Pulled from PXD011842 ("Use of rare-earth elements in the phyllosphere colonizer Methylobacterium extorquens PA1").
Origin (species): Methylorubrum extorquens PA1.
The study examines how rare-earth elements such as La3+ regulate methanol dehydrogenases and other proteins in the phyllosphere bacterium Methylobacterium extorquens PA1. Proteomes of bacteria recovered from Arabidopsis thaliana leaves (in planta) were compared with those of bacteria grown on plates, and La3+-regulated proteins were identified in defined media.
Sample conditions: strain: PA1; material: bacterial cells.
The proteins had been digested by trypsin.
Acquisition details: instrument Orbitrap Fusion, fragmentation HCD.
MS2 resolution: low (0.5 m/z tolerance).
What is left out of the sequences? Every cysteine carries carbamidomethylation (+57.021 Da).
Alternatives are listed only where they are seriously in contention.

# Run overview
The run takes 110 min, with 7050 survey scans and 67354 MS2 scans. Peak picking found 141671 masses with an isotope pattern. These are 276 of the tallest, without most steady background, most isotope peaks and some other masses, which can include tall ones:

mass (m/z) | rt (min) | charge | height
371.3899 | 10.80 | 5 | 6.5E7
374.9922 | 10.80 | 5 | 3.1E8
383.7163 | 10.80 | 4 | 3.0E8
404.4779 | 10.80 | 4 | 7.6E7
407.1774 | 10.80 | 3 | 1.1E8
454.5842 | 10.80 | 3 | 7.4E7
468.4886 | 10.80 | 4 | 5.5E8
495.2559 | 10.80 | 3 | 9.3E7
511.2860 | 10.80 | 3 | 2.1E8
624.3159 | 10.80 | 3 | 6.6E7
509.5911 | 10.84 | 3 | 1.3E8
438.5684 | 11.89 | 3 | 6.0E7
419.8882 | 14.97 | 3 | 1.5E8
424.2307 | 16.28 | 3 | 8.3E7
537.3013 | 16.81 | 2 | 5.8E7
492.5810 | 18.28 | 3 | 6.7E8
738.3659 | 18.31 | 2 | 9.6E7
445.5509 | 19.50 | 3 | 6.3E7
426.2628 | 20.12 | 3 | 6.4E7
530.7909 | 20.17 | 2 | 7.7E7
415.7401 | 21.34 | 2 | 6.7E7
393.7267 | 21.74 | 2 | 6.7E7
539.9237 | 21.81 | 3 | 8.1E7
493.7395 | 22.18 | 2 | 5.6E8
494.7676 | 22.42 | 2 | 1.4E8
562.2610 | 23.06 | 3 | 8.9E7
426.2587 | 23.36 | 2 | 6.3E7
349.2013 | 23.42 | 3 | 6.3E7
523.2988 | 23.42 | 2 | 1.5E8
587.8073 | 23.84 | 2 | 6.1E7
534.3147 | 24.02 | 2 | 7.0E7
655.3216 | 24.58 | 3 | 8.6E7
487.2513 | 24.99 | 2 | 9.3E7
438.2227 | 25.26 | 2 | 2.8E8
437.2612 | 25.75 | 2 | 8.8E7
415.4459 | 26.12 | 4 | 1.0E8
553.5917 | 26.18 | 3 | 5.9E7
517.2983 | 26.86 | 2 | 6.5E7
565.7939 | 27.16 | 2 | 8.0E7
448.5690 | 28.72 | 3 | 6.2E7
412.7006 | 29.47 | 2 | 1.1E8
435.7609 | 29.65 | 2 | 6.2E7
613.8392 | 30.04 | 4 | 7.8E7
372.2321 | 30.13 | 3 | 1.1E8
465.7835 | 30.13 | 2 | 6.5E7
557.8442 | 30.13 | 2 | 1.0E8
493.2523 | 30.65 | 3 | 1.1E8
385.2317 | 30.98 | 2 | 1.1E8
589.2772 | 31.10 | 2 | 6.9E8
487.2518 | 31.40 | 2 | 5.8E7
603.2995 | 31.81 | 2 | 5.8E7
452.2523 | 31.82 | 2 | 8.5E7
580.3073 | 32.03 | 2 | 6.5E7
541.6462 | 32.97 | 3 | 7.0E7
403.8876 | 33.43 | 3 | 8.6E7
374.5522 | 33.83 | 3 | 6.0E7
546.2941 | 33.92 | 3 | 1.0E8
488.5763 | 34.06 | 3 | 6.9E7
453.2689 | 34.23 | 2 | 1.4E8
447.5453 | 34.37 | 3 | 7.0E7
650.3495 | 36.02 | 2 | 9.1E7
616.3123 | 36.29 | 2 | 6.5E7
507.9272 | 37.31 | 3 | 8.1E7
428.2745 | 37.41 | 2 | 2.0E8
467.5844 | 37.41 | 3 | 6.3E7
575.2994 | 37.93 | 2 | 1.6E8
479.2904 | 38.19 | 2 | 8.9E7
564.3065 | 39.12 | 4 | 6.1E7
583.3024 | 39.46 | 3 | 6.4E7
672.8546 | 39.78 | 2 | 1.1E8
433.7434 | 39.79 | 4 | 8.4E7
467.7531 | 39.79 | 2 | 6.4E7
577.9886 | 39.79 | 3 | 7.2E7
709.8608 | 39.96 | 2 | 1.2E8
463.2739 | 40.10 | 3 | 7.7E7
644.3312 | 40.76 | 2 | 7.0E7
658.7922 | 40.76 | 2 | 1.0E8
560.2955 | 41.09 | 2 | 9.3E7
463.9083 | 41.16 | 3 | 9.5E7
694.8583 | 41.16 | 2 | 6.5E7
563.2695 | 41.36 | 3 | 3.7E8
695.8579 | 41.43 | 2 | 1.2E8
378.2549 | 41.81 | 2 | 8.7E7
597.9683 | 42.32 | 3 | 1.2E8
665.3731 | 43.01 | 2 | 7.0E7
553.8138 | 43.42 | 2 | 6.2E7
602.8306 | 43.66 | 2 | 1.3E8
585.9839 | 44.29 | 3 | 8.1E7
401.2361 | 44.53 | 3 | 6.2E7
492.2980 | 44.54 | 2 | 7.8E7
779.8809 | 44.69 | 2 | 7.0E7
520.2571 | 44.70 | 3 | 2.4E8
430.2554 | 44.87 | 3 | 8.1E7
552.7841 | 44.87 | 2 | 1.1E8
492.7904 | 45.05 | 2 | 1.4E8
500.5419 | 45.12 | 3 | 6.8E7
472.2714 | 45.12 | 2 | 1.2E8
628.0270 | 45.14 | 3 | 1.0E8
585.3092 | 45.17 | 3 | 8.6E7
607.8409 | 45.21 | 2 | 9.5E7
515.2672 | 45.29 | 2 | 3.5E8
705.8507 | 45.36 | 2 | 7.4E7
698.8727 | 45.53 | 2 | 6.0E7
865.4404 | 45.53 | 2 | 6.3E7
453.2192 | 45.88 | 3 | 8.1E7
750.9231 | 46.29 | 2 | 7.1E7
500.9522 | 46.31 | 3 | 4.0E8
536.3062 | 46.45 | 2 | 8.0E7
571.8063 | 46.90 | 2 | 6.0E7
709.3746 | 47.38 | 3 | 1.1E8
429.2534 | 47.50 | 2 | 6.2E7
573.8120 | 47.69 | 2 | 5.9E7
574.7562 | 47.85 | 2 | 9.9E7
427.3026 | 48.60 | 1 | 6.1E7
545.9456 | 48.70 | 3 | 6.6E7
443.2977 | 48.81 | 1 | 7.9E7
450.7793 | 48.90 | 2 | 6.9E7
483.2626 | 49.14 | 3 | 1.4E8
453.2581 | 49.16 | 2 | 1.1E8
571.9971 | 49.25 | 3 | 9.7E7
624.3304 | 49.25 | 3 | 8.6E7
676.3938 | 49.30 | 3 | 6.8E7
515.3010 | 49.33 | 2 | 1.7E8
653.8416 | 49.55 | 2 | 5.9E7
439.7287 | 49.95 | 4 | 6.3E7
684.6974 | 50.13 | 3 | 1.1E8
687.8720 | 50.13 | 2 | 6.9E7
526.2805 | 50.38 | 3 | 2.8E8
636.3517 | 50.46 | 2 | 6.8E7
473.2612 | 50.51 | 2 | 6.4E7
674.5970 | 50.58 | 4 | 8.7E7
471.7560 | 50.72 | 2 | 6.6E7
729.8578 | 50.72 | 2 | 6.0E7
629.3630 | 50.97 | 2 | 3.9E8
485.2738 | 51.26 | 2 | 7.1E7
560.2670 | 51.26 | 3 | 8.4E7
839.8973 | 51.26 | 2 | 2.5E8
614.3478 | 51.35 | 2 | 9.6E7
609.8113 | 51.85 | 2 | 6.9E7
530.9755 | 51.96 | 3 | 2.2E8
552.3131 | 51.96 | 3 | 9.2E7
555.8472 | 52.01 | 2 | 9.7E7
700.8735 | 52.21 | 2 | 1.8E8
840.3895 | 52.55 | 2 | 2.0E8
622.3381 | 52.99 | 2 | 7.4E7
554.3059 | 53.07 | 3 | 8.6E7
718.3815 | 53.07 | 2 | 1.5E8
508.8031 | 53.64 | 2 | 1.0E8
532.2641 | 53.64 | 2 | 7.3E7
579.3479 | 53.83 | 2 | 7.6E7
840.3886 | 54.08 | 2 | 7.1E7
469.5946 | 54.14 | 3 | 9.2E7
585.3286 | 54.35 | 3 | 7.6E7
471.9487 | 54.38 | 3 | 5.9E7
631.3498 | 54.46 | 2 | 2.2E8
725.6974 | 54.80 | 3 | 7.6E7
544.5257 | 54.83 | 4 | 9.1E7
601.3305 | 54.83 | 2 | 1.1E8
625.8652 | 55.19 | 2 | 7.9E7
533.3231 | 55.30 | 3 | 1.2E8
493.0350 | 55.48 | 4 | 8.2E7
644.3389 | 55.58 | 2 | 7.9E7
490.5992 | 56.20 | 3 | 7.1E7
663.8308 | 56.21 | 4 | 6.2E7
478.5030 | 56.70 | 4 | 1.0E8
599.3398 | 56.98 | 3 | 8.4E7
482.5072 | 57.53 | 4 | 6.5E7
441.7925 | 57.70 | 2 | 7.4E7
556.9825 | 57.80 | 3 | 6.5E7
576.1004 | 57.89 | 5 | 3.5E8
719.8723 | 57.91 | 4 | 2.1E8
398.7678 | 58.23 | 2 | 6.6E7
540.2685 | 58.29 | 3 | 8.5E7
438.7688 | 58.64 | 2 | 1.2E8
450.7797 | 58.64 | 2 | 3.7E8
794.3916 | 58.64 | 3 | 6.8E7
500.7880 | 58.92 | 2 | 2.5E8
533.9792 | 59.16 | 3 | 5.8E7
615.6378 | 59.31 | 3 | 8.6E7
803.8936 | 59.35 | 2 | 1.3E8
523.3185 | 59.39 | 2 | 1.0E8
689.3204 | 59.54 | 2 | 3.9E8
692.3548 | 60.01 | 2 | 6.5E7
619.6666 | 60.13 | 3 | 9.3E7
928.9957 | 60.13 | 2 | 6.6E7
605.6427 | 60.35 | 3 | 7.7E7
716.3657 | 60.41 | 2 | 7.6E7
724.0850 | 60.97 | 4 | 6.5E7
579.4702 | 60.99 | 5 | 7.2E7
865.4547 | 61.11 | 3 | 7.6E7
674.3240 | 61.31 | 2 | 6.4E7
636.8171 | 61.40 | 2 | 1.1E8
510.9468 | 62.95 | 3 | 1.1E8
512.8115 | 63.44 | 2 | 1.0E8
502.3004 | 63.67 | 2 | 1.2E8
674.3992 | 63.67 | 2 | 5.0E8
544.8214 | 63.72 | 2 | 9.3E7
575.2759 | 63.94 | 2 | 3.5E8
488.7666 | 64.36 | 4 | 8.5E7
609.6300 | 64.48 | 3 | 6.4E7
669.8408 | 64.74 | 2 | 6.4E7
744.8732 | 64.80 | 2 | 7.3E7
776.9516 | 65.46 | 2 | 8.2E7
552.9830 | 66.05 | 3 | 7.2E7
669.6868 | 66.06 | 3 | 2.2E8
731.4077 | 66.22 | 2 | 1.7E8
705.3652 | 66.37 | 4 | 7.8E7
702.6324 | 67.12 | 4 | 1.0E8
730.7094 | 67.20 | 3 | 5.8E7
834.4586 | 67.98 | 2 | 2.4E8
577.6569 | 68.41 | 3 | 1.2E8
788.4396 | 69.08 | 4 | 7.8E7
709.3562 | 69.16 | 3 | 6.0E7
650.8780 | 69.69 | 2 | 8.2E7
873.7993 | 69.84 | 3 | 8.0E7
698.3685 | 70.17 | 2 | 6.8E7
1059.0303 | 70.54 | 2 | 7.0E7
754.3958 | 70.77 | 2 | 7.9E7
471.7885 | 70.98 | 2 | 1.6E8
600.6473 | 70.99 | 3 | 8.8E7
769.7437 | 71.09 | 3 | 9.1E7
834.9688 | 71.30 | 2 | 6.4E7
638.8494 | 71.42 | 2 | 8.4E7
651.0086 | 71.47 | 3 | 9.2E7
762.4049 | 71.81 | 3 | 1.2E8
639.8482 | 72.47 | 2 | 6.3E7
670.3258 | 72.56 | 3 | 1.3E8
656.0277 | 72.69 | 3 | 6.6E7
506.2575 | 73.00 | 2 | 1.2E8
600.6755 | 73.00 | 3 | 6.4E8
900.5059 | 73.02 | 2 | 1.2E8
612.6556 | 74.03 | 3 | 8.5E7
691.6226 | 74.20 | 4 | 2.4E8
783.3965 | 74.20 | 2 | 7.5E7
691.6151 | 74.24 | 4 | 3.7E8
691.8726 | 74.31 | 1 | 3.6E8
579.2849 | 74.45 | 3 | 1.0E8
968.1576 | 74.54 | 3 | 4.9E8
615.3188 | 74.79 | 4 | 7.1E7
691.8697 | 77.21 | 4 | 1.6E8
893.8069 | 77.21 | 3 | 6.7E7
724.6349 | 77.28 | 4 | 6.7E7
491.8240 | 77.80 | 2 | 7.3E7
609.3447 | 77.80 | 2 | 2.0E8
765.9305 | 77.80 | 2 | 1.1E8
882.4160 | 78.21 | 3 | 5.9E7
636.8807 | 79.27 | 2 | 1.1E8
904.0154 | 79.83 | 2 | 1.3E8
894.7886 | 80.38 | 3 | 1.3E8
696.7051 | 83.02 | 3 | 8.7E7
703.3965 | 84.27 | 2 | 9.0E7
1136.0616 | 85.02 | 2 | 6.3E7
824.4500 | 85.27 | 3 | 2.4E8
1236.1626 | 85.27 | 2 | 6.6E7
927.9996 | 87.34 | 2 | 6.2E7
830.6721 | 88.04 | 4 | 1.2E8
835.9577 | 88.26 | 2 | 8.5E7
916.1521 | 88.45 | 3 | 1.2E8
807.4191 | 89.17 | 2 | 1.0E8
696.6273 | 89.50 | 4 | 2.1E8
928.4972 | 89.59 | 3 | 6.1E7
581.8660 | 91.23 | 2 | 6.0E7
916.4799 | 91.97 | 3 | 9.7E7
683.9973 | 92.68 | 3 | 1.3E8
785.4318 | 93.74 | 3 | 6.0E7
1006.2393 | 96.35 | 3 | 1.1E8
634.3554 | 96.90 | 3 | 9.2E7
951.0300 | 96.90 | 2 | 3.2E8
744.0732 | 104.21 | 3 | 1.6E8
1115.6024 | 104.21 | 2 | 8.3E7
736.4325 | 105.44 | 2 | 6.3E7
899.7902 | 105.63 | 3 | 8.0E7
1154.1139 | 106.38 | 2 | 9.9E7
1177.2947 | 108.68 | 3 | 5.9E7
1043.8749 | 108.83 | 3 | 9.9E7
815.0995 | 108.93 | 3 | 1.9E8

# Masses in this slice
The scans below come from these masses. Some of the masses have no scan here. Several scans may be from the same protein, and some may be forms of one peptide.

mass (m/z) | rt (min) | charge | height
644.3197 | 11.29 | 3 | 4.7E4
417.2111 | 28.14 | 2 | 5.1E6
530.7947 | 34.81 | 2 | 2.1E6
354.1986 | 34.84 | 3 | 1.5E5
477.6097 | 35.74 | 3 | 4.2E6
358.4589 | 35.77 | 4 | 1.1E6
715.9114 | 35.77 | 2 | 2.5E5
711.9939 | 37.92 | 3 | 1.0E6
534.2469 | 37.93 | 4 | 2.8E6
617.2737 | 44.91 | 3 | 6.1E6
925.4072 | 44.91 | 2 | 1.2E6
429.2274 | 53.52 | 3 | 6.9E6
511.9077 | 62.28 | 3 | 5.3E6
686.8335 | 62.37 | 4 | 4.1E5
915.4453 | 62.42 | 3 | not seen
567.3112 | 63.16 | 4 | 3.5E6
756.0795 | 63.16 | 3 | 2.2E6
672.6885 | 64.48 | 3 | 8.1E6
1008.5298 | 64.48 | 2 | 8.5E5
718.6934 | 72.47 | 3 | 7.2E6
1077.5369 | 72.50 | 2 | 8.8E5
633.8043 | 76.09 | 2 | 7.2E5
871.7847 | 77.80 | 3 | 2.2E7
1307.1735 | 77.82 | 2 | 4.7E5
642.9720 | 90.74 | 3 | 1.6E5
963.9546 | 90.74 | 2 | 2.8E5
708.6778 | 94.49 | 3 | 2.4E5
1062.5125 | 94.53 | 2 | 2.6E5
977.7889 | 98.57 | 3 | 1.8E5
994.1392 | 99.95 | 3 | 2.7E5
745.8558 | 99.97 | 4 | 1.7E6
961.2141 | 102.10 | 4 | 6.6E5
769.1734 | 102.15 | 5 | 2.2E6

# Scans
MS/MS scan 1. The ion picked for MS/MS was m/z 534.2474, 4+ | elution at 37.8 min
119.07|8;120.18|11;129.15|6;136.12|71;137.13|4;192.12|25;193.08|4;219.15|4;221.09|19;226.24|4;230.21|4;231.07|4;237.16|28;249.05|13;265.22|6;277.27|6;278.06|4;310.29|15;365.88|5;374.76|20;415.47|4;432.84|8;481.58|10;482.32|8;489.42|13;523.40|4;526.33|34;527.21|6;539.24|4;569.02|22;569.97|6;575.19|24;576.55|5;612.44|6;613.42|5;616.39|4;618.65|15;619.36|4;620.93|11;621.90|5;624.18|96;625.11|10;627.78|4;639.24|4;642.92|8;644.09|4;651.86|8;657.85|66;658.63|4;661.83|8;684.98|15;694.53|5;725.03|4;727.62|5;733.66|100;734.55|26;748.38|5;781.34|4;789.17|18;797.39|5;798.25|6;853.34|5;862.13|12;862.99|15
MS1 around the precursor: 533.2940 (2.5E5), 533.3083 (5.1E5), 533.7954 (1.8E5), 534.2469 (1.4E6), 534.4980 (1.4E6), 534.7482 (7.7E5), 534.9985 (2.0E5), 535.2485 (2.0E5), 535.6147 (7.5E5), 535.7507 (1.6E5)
Peak annotations: F immonium 120.18 | Y immonium 136.12 | a2 237.16 | b2 265.22 | y4^2+ 310.29 | y5^2+ 374.76 | y11^3+ 489.42 | y8^2+ 539.24 | y13^3+ 575.19 | y4 619.36 | y9^2+ 620.93 | y14^3+ 624.18 | y15^3+ 657.85 | y10^2+ or b11-H2O^2+ 684.98 | y11^2+ 733.66 | y12^2+ 797.39 | y13^2+ 862.13
First choice: YTFEQPKYDVDECRQR, probability 99%
Protein: DNA-directed RNA polymerase subunit beta (rpoB, A9W8N8, Methylorubrum extorquens)

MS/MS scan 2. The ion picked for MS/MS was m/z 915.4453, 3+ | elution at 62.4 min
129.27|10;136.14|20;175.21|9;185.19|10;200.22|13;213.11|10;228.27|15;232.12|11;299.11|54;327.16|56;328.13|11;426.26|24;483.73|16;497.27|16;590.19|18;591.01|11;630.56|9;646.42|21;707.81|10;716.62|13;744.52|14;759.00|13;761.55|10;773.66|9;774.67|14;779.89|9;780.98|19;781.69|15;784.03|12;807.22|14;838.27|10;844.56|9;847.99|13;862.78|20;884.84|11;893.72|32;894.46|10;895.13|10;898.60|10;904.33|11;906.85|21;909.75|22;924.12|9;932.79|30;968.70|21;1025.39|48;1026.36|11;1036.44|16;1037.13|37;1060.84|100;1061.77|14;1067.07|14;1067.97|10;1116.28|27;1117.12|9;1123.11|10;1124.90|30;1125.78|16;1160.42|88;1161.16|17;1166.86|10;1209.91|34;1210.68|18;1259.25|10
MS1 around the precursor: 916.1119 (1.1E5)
Peak annotations: Y immonium 136.14 | y1 175.21 | a2 299.11 | b2 327.16 | b3 426.26 | b4 497.27 | b16^3+ 590.19 | y5 646.42 | y12^2+ 716.62 | y6 761.55 | y13^2+ 780.98 | b16^2+ 884.84 | y15^2+ 904.33 | prec-H2O^3+ 909.75 | y16^2+ 932.79 | y18^2+ 1025.39 | y19^2+ 1060.84 | y20^2+ 1124.90 | y21^2+ 1160.42 | y22^2+ 1209.91
First choice: YYVAQANAGMDEGRKLTDDLVVCR, probability 99%
Protein: DNA-directed RNA polymerase subunit beta (rpoB, A9W8N8, Methylorubrum extorquens)

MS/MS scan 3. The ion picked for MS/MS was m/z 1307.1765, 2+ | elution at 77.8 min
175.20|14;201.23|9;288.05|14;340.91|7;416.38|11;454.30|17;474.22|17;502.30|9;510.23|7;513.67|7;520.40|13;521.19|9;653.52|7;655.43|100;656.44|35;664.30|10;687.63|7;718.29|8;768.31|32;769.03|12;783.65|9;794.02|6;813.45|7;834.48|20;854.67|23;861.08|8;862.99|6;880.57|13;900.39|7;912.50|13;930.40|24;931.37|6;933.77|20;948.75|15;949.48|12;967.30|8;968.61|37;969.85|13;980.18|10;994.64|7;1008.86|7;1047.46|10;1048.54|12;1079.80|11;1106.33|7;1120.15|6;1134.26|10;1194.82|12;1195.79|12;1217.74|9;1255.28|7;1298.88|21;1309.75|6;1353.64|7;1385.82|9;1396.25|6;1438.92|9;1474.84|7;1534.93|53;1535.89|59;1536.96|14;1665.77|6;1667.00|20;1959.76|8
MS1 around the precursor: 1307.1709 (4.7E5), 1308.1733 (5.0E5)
Peak annotations: y1 175.20 | b2-H2O 201.23 | b3-H2O 288.05 | y4 416.38 | b5-H2O 502.30 | b5 520.40 | y7 655.43 | y7 iso1 656.44 | y15^2+ 768.31 | y8 783.65 | y9 854.67 | b9-H2O 930.40 | b9-H2O iso1 931.37 | y18^2+ 933.77 | y10 968.61 | b18^2+ 980.18 | y12 1194.82 | y13 1309.75 | y15 1534.93 | y15 iso1 1535.89
First choice: MSSVDIDTVMPQDLINAKPAAAAVR, probability 99%
Protein: DNA-directed RNA polymerase subunit beta (rpoB, A9W8N8, Methylorubrum extorquens)

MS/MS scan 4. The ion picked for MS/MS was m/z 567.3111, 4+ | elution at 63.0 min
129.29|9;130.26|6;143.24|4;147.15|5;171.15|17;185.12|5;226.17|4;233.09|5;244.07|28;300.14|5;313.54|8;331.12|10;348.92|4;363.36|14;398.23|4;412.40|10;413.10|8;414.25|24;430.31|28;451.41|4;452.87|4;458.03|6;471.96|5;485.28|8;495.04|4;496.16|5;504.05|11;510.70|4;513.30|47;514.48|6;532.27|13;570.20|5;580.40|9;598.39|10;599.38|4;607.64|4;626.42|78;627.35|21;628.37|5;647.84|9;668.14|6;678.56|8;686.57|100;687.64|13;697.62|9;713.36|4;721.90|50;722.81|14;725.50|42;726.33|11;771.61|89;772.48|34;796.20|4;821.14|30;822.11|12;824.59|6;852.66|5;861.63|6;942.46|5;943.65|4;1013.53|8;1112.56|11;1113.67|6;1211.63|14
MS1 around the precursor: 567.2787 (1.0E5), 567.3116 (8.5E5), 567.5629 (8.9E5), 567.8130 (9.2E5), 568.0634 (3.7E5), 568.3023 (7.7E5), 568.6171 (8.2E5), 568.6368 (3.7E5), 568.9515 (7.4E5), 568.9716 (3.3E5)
Peak annotations: b3^2+ 143.24 | y1 147.15 | y2-H2O 226.17 | y2 244.07 | y3 331.12 | b7^2+ 363.36 | b4 414.25 | y4 430.31 | y8^2+ 452.87 | a5 485.28 | b5 513.30 | b5 iso1 514.48 | y10^2+ 580.40 | a6 598.39 | b6 626.42 | b6 iso1 627.35 | y12^2+ 686.57 | y13^2+ 721.90 | b7 725.50 | b7 iso1 726.33 | y14^2+ 771.61 | b15^2+ 796.20 | y15^2+ 821.14 | b8 824.59 | b16-H2O^2+ 852.66 | b16^2+ 861.63
First choice: RAGEVIVVAPDRVDLMDVSPK, probability 99%
Protein: DNA-directed RNA polymerase subunit beta (rpoB, A9W8N8, Methylorubrum extorquens)

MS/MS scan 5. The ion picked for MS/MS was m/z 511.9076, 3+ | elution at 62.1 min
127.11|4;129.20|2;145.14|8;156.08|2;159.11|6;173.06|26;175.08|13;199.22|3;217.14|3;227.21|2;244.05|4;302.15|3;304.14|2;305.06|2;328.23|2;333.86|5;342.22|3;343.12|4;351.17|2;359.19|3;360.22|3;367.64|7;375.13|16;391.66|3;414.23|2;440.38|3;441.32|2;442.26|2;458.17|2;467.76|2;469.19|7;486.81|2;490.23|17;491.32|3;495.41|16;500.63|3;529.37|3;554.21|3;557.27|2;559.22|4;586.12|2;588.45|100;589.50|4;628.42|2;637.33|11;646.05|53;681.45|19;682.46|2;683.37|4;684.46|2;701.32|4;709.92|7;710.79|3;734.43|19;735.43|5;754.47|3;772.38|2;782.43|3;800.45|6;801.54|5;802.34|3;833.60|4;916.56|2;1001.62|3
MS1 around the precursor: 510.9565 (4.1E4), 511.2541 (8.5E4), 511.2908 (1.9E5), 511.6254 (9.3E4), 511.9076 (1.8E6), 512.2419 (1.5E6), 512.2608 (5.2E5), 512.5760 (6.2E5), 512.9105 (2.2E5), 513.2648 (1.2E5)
Peak annotations: a2 145.14 | W immonium 159.11 | b2 173.06 | y1 175.08 | b3 244.05 | y2 304.14 | b6^2+ 351.17 | y6^2+ 367.64 | y3 375.13 | y4 490.23 | y4 iso1 491.32 | y8^2+ 495.41 | y9^2+ 588.45 | y5 637.33 | y10^2+ 646.05 | y11^2+ 681.45 | b6 701.32 | y12^2+ 709.92 | y6 734.43 | y6 iso1 735.43 | b7 800.45
First choice: DGADWRVPFDAER, probability 99%
Protein: DNA-directed RNA polymerase subunit beta (rpoB, A9W8N8, Methylorubrum extorquens)

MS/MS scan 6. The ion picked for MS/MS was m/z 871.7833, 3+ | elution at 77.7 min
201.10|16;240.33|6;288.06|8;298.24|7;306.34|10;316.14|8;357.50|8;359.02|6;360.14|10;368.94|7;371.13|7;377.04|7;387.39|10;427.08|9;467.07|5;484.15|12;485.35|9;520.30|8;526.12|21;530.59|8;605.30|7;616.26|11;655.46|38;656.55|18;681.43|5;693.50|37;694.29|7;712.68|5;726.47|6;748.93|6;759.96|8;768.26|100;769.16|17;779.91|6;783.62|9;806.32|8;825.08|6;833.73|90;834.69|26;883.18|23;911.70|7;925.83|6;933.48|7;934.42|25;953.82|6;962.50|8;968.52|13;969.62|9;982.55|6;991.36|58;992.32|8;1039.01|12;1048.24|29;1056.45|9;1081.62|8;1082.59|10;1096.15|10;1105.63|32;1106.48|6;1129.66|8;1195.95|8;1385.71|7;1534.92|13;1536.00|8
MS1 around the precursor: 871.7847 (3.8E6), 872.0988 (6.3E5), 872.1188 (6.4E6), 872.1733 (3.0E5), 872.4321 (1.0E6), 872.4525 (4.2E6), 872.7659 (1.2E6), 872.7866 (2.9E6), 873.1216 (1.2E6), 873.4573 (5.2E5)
Same neutral mass as scan 3, in a different charge state and at about the same time. Recurring here: scan 3's b5, y7, y8, y10, y15, y15^2+ and y18^2+.
Peak annotations: b2-H2O 201.10 | b3-H2O 288.06 | b3 306.34 | b5 520.30 | a6 605.30 | y7 655.46 | y7 iso1 656.55 | y15^2+ 768.26 | y8 783.62 | y16^2+ 833.73 | y17^2+ 883.18 | y18^2+ 933.48 | y10 968.52 | y10 iso1 969.62 | y19^2+ 991.36 | y11 1081.62 | y21-H2O^2+ 1096.15 | y15 1534.92 | y15 iso1 1536.00
First choice: MSSVDIDTVMPQDLINAKPAAAAVR, probability 90%
Protein: DNA-directed RNA polymerase subunit beta (rpoB, A9W8N8, Methylorubrum extorquens)

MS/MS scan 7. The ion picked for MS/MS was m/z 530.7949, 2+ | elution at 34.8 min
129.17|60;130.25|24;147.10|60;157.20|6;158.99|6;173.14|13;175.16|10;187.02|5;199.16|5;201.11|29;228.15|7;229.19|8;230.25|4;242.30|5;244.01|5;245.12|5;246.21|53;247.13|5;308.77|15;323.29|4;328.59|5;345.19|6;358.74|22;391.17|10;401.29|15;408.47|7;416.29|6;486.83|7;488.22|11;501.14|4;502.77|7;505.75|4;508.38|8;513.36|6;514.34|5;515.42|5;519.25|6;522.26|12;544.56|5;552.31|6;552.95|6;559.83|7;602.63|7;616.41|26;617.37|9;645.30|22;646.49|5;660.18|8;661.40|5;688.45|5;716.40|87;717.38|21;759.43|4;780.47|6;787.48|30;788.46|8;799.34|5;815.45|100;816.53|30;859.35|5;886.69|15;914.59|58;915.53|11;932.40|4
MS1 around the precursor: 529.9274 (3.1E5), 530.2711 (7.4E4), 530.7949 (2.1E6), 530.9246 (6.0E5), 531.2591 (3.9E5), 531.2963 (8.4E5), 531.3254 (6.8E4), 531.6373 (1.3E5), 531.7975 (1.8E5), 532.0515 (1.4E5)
Peak annotations: a1 129.17 | y1 147.10 | y2-H2O 228.15 | y2-NH3 229.19 | y2 246.21 | y3 345.19 | b6^2+ 358.74 | b3 401.29 | y4 416.29 | b5 645.30 | b5 iso1 646.49 | b6 716.40 | b6 iso1 717.38 | a7 787.48 | b7 815.45 | b7 iso1 816.53 | b8 914.59 | b8 iso1 915.53
First choice: REDMLAVVK, probability 99%
Protein: DNA-directed RNA polymerase subunit beta (rpoB, A9W8N8, Methylorubrum extorquens)

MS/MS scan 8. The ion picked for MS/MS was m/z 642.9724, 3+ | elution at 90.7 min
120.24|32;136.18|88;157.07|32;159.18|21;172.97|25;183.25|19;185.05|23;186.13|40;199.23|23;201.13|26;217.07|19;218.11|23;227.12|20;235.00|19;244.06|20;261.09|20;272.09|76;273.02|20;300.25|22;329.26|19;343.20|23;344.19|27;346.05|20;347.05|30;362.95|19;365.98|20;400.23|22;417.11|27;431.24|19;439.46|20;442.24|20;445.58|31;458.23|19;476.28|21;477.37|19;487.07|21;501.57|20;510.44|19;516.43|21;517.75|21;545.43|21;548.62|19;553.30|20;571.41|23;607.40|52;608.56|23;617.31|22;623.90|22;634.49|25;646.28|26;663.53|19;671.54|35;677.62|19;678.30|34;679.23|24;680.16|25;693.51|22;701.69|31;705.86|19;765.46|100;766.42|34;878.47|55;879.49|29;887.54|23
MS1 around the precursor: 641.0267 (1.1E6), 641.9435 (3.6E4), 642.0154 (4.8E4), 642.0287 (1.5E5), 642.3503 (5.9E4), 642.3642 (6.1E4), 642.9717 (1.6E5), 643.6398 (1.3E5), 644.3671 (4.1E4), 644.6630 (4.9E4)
Peak annotations: Y immonium 136.18 | b2 172.97 | y2-NH3 201.13 | y2 218.11 | a3 244.06 | b3 272.09 | y3 347.05 | y4-H2O 458.23 | y4 476.28 | y5 607.40 | y5 iso1 608.56 | y6 678.30 | y7 765.46 | y7 iso1 766.42 | y8 878.47 | y8 iso1 879.49
First choice: DGVVTDEVAYLSAMEEAK, probability 99%
Protein: DNA-directed RNA polymerase subunit beta (rpoB, A9W8N8, Methylorubrum extorquens)

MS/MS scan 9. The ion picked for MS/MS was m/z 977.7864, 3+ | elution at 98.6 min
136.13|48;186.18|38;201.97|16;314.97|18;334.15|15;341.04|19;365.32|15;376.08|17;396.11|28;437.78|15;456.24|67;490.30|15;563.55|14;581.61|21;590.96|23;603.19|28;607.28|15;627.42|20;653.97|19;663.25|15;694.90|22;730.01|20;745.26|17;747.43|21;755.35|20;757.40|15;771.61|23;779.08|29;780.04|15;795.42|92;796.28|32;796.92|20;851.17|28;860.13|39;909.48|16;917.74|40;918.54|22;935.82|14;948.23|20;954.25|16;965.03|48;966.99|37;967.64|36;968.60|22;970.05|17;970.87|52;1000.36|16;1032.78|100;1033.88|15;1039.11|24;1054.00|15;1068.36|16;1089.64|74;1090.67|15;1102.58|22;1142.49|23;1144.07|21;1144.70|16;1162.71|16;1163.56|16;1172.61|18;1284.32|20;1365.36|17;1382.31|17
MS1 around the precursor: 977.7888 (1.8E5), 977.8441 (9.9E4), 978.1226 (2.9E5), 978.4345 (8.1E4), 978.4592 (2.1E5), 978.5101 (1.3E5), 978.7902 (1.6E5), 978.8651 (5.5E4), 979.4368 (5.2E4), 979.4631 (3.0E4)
Peak annotations: Y immonium 136.13 | b2 201.97 | b3 365.32 | y12^2+ 653.97 | b6 755.35 | y15^2+ 795.42 | y16^2+ 860.13 | y17^2+ 917.74 | y18^2+ 966.99 | y19^2+ 1032.78 | y21^2+ or b21^2+ 1162.71 | y23^2+ 1284.32
First choice: [Carbamyl]-ASYDQFLMVDEPEGGRADEGLQSVFK, probability 30%
Protein: DNA-directed RNA polymerase subunit beta (rpoB, A9W8N8, Methylorubrum extorquens), if the peptide is right

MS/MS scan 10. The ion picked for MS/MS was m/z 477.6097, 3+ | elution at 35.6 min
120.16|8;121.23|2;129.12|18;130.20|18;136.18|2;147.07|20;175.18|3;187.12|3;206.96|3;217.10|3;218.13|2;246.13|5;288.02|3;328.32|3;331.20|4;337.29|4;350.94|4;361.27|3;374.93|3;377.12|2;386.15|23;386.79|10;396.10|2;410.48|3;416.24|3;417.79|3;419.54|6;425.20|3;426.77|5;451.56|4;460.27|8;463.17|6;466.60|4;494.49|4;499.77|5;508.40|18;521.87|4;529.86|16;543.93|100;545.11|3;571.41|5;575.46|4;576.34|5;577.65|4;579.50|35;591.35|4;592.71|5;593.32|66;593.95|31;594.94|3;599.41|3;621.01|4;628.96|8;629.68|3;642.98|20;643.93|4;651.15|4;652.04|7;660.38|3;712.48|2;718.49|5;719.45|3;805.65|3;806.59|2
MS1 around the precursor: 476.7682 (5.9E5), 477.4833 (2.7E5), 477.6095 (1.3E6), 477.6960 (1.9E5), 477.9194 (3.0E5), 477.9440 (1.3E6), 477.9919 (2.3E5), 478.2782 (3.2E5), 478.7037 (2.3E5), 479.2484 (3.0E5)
Compared with scan 7, the neutral mass is about 370.23 Da heavier. Shared peaks include that scan's y1, y2 and y4. Shifted by that mass, divided by the ion's charge: that scan's b6^2+ to 543.93 (b9^2+ here).
Peak annotations: y1-H2O 129.12 | y1 147.07 | a2 187.12 | y2 246.13 | b6^2+ 386.15 | y4 416.24 | b8^2+ 508.40 | b9^2+ 543.93 | b10^2+ 593.32 | b11^2+ 642.98 | y6 660.38
First choice: TLRREDMLAVVK, probability 99%
Protein: DNA-directed RNA polymerase subunit beta (rpoB, A9W8N8, Methylorubrum extorquens)

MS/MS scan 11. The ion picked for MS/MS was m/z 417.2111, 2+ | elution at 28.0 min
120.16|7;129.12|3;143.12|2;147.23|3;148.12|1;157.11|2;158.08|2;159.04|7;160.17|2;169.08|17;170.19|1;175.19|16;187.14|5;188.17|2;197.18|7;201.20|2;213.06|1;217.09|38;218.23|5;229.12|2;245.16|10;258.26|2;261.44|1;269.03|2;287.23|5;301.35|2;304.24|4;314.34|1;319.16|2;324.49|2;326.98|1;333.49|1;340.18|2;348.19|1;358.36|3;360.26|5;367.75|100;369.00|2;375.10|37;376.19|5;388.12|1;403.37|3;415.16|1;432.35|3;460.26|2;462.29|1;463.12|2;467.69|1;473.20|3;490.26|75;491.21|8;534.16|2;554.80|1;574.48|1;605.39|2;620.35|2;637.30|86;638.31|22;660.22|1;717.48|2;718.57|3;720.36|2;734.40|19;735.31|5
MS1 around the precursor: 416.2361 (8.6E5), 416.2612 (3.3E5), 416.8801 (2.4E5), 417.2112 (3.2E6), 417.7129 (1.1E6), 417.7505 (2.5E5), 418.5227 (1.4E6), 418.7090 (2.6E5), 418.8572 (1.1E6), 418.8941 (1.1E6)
Compared with scan 5, this peptide measures about 700.29 Da lighter. Shared peaks include that scan's y1, y2, y3, y4, y5, y6 and y6^2+.
Peak annotations: F immonium 120.16 | y1-H2O 157.11 | a2 169.08 | y1 175.19 | b2 197.18 | y2-NH3 287.23 | y2 304.24 | y6^2+ 367.75 | y3 375.10 | y3 iso1 376.19 | y4-NH3 473.20 | y4 490.26 | y4 iso1 491.21 | y5-NH3 620.35 | y5 637.30 | y5 iso1 638.31 | y6 734.40 | y6 iso1 735.31
First choice: VPFDAER, probability 99%
Protein: DNA-directed RNA polymerase subunit beta (rpoB, A9W8N8, Methylorubrum extorquens)

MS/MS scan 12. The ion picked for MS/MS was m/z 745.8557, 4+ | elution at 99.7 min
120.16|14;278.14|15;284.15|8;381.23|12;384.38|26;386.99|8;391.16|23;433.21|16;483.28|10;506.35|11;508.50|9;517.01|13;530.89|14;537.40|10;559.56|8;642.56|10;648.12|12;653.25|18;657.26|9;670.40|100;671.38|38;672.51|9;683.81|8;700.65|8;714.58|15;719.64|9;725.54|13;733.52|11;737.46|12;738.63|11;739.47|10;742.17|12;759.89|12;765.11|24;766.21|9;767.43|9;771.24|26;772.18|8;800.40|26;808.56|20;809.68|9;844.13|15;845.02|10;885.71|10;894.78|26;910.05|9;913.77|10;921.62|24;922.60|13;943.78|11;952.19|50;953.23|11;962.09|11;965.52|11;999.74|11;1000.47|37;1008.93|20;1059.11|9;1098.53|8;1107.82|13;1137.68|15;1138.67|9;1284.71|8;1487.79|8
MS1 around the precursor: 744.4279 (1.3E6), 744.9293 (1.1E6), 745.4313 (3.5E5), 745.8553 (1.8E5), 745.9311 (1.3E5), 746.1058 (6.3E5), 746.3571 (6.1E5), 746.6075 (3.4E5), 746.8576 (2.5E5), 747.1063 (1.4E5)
Peak annotations: F immonium 120.16 | b7^2+ 384.38 | y3 391.16 | b9^2+ 483.28 | y4 506.35 | b12^2+ 648.12 | y5 653.25 | b6 670.40 | b6 iso1 671.38 | b13^2+ 683.81 | y6 800.40 | y13^2+ 808.56 | y14^2+ 844.13 | y15^2+ 894.78 | y16^2+ 952.19 | b9 965.52 | y8 1000.47 | y17^2+ 1008.93 | y18^2+ 1059.11 | y19^2+ 1107.82 | y9 1137.68 | y9 iso1 1138.67 | y10 1284.71
First choice: VMRPGEPPTLDTAEAMFHSLFFDSER, probability 99%
Protein: DNA-directed RNA polymerase subunit beta (rpoB, A9W8N8, Methylorubrum extorquens)

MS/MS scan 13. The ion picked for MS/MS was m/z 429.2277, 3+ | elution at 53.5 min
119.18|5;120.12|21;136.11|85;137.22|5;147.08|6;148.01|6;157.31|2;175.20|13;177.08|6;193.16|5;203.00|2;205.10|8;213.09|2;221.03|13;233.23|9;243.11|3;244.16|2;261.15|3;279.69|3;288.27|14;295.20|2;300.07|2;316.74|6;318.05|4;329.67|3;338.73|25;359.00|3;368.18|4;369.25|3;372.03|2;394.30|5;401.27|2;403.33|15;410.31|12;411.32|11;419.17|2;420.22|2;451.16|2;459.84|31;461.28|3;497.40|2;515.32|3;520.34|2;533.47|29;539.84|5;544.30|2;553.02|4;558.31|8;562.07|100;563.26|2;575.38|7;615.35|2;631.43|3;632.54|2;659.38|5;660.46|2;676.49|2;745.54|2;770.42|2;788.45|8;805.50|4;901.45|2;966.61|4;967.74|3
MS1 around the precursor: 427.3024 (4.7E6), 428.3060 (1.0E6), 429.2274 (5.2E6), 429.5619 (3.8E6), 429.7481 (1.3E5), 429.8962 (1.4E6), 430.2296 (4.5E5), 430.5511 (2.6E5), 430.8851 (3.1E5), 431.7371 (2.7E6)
Peak annotations: F immonium 120.12 | Y immonium 136.11 | y1 175.20 | a2 193.16 | b2 221.03 | y4^2+ 288.27 | y5^2+ 338.73 | b3 368.18 | y6^2+ 403.33 | y7^2+ 459.84 | y3-NH3 461.28 | y8^2+ 533.47 | y4-NH3 558.31 | y9^2+ 562.07 | y4 575.38 | y5 676.49 | y6 805.50
First choice: YGFIETPFRR, probability 99%
Protein: DNA-directed RNA polymerase subunit beta (rpoB, A9W8N8, Methylorubrum extorquens)

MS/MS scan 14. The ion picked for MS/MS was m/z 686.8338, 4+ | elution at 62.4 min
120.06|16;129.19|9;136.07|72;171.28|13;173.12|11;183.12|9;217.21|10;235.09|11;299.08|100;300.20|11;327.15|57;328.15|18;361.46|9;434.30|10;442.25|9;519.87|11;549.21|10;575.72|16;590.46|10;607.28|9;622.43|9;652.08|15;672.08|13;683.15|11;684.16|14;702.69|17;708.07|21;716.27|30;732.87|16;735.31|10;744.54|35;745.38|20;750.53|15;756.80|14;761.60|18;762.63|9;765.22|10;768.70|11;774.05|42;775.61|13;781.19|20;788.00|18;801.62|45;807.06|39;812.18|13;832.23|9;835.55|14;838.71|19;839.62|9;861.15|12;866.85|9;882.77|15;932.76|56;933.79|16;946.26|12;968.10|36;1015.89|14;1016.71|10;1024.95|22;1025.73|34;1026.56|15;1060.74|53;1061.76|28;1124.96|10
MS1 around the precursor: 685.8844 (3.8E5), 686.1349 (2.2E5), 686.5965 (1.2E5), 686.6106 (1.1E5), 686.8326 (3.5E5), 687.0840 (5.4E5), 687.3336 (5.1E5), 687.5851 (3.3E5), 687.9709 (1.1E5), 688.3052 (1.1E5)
Same neutral mass as scan 2, in a different charge state and at about the same time. Shared peaks include that scan's b2, y12^2+, y13^2+, y16^2+, y18^2+, y19^2+ and y20^2+.
Peak annotations: Y immonium 136.07 | a2 299.08 | b2 327.15 | y3 434.30 | b5-H2O 607.28 | y12^2+ 716.27 | y21^3+ 774.05 | y13^2+ 781.19 | y22^3+ 807.06 | y14^2+ 838.71 | y16^2+ 932.76 | y17^2+ 968.10 | y18^2+ 1024.95 | y19^2+ 1060.74 | y20^2+ 1124.96
First choice: YYVAQANAGMDEGRKLTDDLVVCR, probability 99%
Protein: DNA-directed RNA polymerase subunit beta (rpoB, A9W8N8, Methylorubrum extorquens)

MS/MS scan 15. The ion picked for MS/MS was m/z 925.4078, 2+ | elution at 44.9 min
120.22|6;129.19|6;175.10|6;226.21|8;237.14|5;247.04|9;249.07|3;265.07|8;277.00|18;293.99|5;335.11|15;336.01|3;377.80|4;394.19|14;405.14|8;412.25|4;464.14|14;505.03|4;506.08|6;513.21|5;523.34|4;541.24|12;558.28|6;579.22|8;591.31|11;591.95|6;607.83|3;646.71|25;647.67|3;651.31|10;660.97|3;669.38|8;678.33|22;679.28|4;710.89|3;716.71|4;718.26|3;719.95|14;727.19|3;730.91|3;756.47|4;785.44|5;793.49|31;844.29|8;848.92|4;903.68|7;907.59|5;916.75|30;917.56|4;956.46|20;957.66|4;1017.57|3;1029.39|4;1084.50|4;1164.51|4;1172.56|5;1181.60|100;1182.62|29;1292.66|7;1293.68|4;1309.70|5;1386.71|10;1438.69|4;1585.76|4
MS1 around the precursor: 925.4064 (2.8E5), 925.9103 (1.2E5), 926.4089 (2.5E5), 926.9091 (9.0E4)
Relative to scan 1, this peptide measures about 284.16 Da lighter. The peaks in common include that scan's b2. Moved by the same mass, divided by the ion's charge: that scan's y4 to 335.11 (y2 here), y11^2+ to 591.31 (y9^2+ here), y13^2+ to 719.95 (y11^2+ here).
Peak annotations: F immonium 120.22 | y1 175.10 | a2 237.14 | b2-H2O 247.04 | b2 265.07 | y2 335.11 | b3-H2O 394.19 | b3 412.25 | y3 464.14 | a4 513.21 | b4-H2O 523.34 | b4 541.24 | y4 579.22 | y9^2+ 591.31 | b5-H2O 651.31 | b5 669.38 | y5 678.33 | y5 iso1 679.28 | y11-H2O^2+ 710.89 | y11^2+ 719.95 | y6 or y12^2+ 793.49 | y13^2+ 844.29 | prec-H2O^2+ 916.75 | y7 956.46 | y8 1084.50 | y9-NH3 1164.51 | b9 1172.56 | y9 1181.60 | y9 iso1 1182.62 | y10-NH3 1292.66 | y10-NH3 iso1 1293.68 | y10 1309.70 | b11 1386.71 | y11 1438.69 | y12 1585.76
First choice: YTFEQPKYDVDECR, probability 99%
Protein: DNA-directed RNA polymerase subunit beta (rpoB, A9W8N8, Methylorubrum extorquens)

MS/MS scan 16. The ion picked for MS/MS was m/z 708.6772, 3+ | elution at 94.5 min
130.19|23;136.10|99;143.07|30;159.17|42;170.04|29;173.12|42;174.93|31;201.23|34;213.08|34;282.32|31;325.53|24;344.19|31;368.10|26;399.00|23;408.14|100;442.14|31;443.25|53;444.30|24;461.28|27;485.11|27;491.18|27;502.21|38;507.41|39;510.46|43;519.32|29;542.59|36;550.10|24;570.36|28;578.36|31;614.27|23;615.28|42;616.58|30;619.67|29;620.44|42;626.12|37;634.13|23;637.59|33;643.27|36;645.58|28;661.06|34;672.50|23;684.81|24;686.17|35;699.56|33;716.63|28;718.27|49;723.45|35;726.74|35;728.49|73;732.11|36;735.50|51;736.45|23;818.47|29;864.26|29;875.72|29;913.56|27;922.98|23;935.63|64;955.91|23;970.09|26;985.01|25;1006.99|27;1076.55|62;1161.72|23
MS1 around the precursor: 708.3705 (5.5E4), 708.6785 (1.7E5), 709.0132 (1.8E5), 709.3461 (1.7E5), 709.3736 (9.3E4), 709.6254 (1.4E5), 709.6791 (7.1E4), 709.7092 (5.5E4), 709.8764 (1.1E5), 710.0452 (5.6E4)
Peak annotations: y1-NH3 130.19 | Y immonium 136.10 | b2 143.07 | y3 408.14 | b5 502.21 | y4 507.41 | b6 615.28 | y5 620.44 | b7 728.49 | y6 735.50 | y6 iso1 736.45 | y7 864.26 | b9 913.56 | y8 935.63 | b10 1076.55
First choice: AADEDLIGQYIAEDLVNM[Oxidation]K, probability 99%
Protein: DNA-directed RNA polymerase subunit beta (rpoB, A9W8N8, Methylorubrum extorquens)

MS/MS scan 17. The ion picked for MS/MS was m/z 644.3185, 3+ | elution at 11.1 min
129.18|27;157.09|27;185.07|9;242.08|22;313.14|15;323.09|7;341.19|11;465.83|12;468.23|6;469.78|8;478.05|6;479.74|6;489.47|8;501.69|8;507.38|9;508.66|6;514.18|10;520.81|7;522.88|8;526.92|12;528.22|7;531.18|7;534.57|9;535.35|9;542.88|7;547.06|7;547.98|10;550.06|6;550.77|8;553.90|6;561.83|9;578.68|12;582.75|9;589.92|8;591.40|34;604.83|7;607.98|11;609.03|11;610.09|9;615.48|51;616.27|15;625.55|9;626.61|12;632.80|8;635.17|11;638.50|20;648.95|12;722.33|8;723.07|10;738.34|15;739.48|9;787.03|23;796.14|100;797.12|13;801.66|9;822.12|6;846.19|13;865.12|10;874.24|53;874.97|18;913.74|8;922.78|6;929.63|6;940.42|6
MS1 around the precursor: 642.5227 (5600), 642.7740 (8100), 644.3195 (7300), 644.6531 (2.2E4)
Peak annotations: a2 157.09 | b2 185.07 | b3 242.08 | a4 313.14 | b4-H2O 323.09 | b4 341.19 | b9^2+ 501.69 | y10^2+ 522.88 | y14^3+ 531.18 | y11^2+ 591.40 | y17^3+ 615.48 | b6 635.17 | prec-H2O^3+ 638.50 | y12^2+ 648.95 | y13^2+ or a7 722.33 | y14^2+ 796.14 | y16^2+ 874.24 | y17^2+ 922.78 | y9 929.63
First choice: SPGVFFDHDKGKTHSSGK, probability 99%
Protein: DNA-directed RNA polymerase subunit beta (rpoB, A9W8N8, Methylorubrum extorquens)

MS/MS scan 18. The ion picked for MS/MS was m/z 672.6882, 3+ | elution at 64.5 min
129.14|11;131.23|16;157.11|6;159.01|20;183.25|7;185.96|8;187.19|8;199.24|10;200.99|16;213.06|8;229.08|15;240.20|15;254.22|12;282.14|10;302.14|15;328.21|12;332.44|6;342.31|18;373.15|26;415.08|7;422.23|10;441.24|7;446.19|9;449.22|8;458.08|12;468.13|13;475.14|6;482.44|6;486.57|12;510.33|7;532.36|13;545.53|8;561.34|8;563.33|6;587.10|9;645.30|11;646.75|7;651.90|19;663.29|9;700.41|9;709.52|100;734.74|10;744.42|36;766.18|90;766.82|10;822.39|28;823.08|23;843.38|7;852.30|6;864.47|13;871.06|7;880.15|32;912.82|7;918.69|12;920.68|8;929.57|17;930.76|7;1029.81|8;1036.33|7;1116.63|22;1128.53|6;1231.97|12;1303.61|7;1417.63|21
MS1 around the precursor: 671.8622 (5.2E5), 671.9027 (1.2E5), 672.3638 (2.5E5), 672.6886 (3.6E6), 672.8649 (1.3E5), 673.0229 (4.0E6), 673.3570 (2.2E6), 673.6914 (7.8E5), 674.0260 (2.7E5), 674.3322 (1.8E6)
Peak annotations: y1-H2O 129.14 | b2 159.01 | b3-H2O 240.20 | y3 332.44 | b4 373.15 | y8^2+ 422.23 | b5-H2O 468.13 | y5 532.36 | y17^3+ or b12^2+ 587.10 | y6 645.30 | y13^2+ 651.90 | y14-H2O^2+ 700.41 | y14^2+ 709.52 | y7 744.42 | y15^2+ 766.18 | y16^2+ 822.39 | y17-H2O^2+ 871.06 | y17^2+ 880.15 | y18-H2O^2+ 920.68 | y18^2+ 929.57 | y10 1029.81 | y11 1116.63 | y14 1417.63
First choice: ASVDLIDADSGEVVLEAGKK, probability 99%
Protein: DNA-directed RNA polymerase subunit beta (rpoB, A9W8N8, Methylorubrum extorquens)

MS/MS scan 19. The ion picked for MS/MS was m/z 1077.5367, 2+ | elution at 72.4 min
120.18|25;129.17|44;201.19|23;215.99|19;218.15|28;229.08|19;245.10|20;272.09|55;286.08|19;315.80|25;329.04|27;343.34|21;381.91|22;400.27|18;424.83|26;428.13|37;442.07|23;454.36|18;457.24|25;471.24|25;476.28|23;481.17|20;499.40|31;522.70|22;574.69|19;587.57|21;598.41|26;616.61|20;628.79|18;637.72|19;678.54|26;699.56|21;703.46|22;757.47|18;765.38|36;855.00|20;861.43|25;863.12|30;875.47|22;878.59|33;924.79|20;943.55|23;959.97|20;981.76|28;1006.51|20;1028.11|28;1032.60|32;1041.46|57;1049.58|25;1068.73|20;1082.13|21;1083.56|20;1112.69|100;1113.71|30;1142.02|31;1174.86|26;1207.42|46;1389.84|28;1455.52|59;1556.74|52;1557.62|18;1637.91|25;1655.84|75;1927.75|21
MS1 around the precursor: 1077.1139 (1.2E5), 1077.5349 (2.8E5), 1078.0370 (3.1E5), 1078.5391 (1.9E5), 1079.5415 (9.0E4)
Compared with scan 8, this peptide measures about 227.16 Da heavier. The peaks in common include that scan's y2, y4, y6, y7 and y8. Shifted by that mass: that scan's b2 to 400.27 (b4 here), b3 to 499.40 (b5 here).
Peak annotations: y1-H2O 129.17 | y2-NH3 201.19 | y2 218.15 | b3 343.34 | b4 400.27 | a5 471.24 | y4 476.28 | b5-H2O 481.17 | b5 499.40 | b6 598.41 | y6 678.54 | b7 699.56 | y7 765.38 | y8-NH3 861.43 | y8 878.59 | b9 943.55 | y19^2+ 1028.11 | y9 1041.46 | prec-H2O^2+ 1068.73 | y10 1112.69 | b13 1389.84 | y13 1455.52 | y14 1556.74 | y14 iso1 1557.62 | y15-H2O 1637.91 | y15 1655.84
First choice: VKDGVVTDEVAYLSAMEEAK, probability 99%
Protein: DNA-directed RNA polymerase subunit beta (rpoB, A9W8N8, Methylorubrum extorquens)

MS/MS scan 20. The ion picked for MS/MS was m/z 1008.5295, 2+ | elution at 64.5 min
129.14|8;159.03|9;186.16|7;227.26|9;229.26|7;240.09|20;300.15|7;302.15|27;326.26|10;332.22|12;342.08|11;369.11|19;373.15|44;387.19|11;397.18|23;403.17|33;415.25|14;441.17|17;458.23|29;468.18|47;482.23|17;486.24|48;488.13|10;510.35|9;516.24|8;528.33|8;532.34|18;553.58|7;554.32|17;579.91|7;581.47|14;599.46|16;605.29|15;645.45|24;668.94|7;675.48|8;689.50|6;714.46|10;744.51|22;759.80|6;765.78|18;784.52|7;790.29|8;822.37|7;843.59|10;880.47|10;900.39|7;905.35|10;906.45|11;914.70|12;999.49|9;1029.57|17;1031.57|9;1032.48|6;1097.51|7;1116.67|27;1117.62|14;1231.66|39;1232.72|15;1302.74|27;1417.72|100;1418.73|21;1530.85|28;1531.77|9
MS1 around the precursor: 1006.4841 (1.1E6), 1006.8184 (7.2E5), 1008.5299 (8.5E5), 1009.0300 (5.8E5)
The same neutral mass as scan 18, in a different charge state and at about the same time. Recurring here: scan 18's y3, y5, y6, y7, y10, y11, y14 and y16^2+.
Peak annotations: y1-H2O 129.14 | b2 159.03 | b3-H2O 240.09 | y3 332.22 | b4 373.15 | y4 403.17 | a5 458.23 | b5-H2O 468.18 | b5 486.24 | y5 532.34 | b6-H2O 581.47 | b6 599.46 | y6 645.45 | b7 714.46 | y7 744.51 | y16^2+ 822.37 | y8 843.59 | b9 900.39 | prec-H2O^2+ 999.49 | y10 1029.57 | y11 1116.67 | y11 iso1 1117.62 | y12 1231.66 | y12 iso1 1232.72 | y13 1302.74 | y14 1417.72 | y14 iso1 1418.73 | y15 1530.85 | y15 iso1 1531.77
First choice: ASVDLIDADSGEVVLEAGKK, probability 99%
Protein: DNA-directed RNA polymerase subunit beta (rpoB, A9W8N8, Methylorubrum extorquens)

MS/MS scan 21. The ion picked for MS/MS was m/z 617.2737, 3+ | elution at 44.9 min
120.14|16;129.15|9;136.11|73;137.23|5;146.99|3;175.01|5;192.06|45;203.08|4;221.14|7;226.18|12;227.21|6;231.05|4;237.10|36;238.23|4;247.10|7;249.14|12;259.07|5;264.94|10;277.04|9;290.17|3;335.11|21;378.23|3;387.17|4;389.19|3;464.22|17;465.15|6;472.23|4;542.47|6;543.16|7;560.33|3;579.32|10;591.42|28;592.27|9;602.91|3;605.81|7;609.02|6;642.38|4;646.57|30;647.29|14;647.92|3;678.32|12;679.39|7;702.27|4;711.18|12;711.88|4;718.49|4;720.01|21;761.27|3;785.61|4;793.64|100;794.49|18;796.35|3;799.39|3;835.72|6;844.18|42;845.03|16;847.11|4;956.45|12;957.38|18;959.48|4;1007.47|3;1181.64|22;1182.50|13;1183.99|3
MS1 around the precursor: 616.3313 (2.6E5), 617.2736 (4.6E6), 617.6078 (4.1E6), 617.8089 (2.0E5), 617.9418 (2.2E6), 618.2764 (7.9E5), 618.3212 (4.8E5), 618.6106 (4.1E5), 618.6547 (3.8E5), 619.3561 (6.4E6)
The same neutral mass as scan 15, in a different charge state and at about the same time. The peaks in common include scan 15's y3, y4, y5, y7, y9, y9^2+, y11^2+ and y13^2+.
Peak annotations: F immonium 120.14 | Y immonium 136.11 | y1 175.01 | a2 237.10 | b2-H2O 247.10 | b2 264.94 | y4^2+ 290.17 | y2 335.11 | y3 464.22 | y3 iso1 465.15 | y4 579.32 | y9^2+ 591.42 | y10-H2O^2+ 646.57 | y5 678.32 | y5 iso1 679.39 | y11-H2O^2+ or y11-NH3^2+ 711.18 | y11^2+ 720.01 | y12^2+ 793.64 | y13^2+ 844.18 | y7 956.45 | y9 1181.64 | y9 iso1 1182.50
First choice: YTFEQPKYDVDECR, probability 99%
Protein: DNA-directed RNA polymerase subunit beta (rpoB, A9W8N8, Methylorubrum extorquens)

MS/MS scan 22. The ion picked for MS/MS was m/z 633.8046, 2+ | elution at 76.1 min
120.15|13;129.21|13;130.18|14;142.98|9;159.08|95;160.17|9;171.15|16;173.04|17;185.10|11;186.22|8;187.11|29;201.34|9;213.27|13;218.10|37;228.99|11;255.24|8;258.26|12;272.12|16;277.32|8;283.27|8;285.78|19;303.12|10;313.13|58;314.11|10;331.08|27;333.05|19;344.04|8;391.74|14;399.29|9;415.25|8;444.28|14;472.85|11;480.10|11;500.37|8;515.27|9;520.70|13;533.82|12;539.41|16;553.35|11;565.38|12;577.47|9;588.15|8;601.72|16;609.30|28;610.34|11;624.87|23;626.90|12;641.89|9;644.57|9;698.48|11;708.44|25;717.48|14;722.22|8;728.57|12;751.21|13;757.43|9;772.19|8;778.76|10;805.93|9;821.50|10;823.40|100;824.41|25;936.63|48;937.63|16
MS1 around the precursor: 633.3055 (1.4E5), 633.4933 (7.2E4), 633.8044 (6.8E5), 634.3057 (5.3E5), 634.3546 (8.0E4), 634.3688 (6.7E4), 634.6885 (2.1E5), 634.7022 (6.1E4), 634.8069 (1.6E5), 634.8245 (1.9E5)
Peak annotations: F immonium 120.15 | y1-H2O 129.21 | W immonium 159.08 | y2 218.10 | a3 303.12 | b3-H2O 313.13 | b3 331.08 | y3 333.05 | b4 444.28 | y4 480.10 | y5 609.30 | y5 iso1 610.34 | prec-H2O^2+ 624.87 | y6 708.44 | y7 823.40 | y7 iso1 824.41 | y8 936.63 | y8 iso1 937.63
First choice: GSWLDVEFDAK, probability 99%
Protein: DNA-directed RNA polymerase subunit beta (rpoB, A9W8N8, Methylorubrum extorquens)

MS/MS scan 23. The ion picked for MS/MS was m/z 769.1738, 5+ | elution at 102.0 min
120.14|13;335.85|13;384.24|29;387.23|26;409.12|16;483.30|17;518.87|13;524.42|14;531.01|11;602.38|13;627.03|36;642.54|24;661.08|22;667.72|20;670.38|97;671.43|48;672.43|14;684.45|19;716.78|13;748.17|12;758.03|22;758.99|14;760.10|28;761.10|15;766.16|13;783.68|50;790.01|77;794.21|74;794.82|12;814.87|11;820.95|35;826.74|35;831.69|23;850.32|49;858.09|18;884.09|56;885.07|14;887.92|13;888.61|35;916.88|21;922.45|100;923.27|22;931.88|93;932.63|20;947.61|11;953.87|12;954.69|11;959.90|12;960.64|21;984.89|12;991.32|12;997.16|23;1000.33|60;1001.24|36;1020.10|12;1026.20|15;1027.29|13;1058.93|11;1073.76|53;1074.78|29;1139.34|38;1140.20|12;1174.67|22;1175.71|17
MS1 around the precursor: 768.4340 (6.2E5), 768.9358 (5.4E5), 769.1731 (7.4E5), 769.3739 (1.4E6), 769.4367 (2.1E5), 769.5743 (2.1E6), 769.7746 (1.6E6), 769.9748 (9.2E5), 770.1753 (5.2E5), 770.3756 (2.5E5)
Peak annotations: F immonium 120.14 | b6^2+ 335.85 | b7^2+ or y4-H2O 384.24 | b3 387.23 | b9^2+ 483.30 | y9^2+ 518.87 | y6 602.38 | y11^2+ 627.03 | b6 670.38 | b6 iso1 671.43 | b14^2+ 748.17 | y13^2+ 758.03 | b15^2+ or y20^3+ 783.68 | y21^3+ 826.74 | y14^2+ 831.69 | y22^3+ 850.32 | y23^3+ 884.09 | y15^2+ 887.92 | b17^2+ or y24^3+ 922.45 | y25^3+ 959.90 | y17^2+ 1000.33 | y18^2+ 1073.76 | y19^2+ 1139.34 | y20^2+ 1174.67
First choice: VMRPGEPPTLDTAEAMFHSLFFDSERYDLSAVGR, probability 99%
Protein: DNA-directed RNA polymerase subunit beta (rpoB, A9W8N8, Methylorubrum extorquens)

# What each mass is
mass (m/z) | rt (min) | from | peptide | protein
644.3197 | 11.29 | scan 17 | SPGVFFDHDKGKTHSSGK | rpoB
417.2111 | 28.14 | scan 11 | VPFDAER | rpoB
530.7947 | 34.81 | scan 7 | REDMLAVVK | rpoB
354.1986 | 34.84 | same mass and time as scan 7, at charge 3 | REDMLAVVK | rpoB
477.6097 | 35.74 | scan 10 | TLRREDMLAVVK | rpoB
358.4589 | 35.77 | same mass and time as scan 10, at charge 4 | TLRREDMLAVVK | rpoB
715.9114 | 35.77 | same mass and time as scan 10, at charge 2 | TLRREDMLAVVK | rpoB
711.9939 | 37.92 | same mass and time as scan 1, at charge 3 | YTFEQPKYDVDECRQR | rpoB
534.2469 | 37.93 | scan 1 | YTFEQPKYDVDECRQR | rpoB
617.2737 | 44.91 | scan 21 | YTFEQPKYDVDECR | rpoB
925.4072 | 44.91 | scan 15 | YTFEQPKYDVDECR | rpoB
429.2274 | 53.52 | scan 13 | YGFIETPFRR | rpoB
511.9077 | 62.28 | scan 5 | DGADWRVPFDAER | rpoB
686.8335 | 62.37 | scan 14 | YYVAQANAGMDEGRKLTDDLVVCR | rpoB
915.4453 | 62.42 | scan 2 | YYVAQANAGMDEGRKLTDDLVVCR | rpoB
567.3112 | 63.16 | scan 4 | RAGEVIVVAPDRVDLMDVSPK | rpoB
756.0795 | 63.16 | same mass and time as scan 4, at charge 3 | RAGEVIVVAPDRVDLMDVSPK | rpoB
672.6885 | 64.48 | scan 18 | ASVDLIDADSGEVVLEAGKK | rpoB
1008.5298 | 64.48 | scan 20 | ASVDLIDADSGEVVLEAGKK | rpoB
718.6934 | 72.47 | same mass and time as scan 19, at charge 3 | VKDGVVTDEVAYLSAMEEAK | rpoB
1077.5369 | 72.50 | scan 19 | VKDGVVTDEVAYLSAMEEAK | rpoB
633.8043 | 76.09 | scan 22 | GSWLDVEFDAK | rpoB
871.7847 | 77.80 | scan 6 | MSSVDIDTVMPQDLINAKPAAAAVR | rpoB
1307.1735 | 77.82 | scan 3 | MSSVDIDTVMPQDLINAKPAAAAVR | rpoB
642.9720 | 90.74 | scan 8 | DGVVTDEVAYLSAMEEAK | rpoB
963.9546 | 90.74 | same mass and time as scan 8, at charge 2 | DGVVTDEVAYLSAMEEAK | rpoB
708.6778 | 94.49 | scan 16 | AADEDLIGQYIAEDLVNM[Oxidation]K | rpoB
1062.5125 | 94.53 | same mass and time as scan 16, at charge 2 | AADEDLIGQYIAEDLVNM[Oxidation]K | rpoB
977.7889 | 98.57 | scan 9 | [Carbamyl]-ASYDQFLMVDEPEGGRADEGLQSVFK (only a guess) | rpoB, if the peptide is right
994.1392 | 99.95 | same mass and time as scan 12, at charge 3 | VMRPGEPPTLDTAEAMFHSLFFDSER | rpoB
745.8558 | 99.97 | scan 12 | VMRPGEPPTLDTAEAMFHSLFFDSER | rpoB
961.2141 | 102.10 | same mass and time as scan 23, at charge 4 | VMRPGEPPTLDTAEAMFHSLFFDSERYDLSAVGR | rpoB
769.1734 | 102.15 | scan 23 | VMRPGEPPTLDTAEAMFHSLFFDSERYDLSAVGR | rpoB

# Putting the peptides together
- Scans 1, 2, 3, 4, 5, 6, 7, 8, 10, 11, 12, 13, 14, 15, 16, 17, 18, 19, 20, 21, 22 and 23: 18 peptides of DNA-directed RNA polymerase subunit beta (rpoB, A9W8N8, Methylorubrum extorquens). These scans cover residues 77-92, 158-175, 187-197, 239-251, 257-276, 295-313, 377-410, 427-438, 487-511 and 592-666 of its 1376 residues. Scan 9 may belong here too.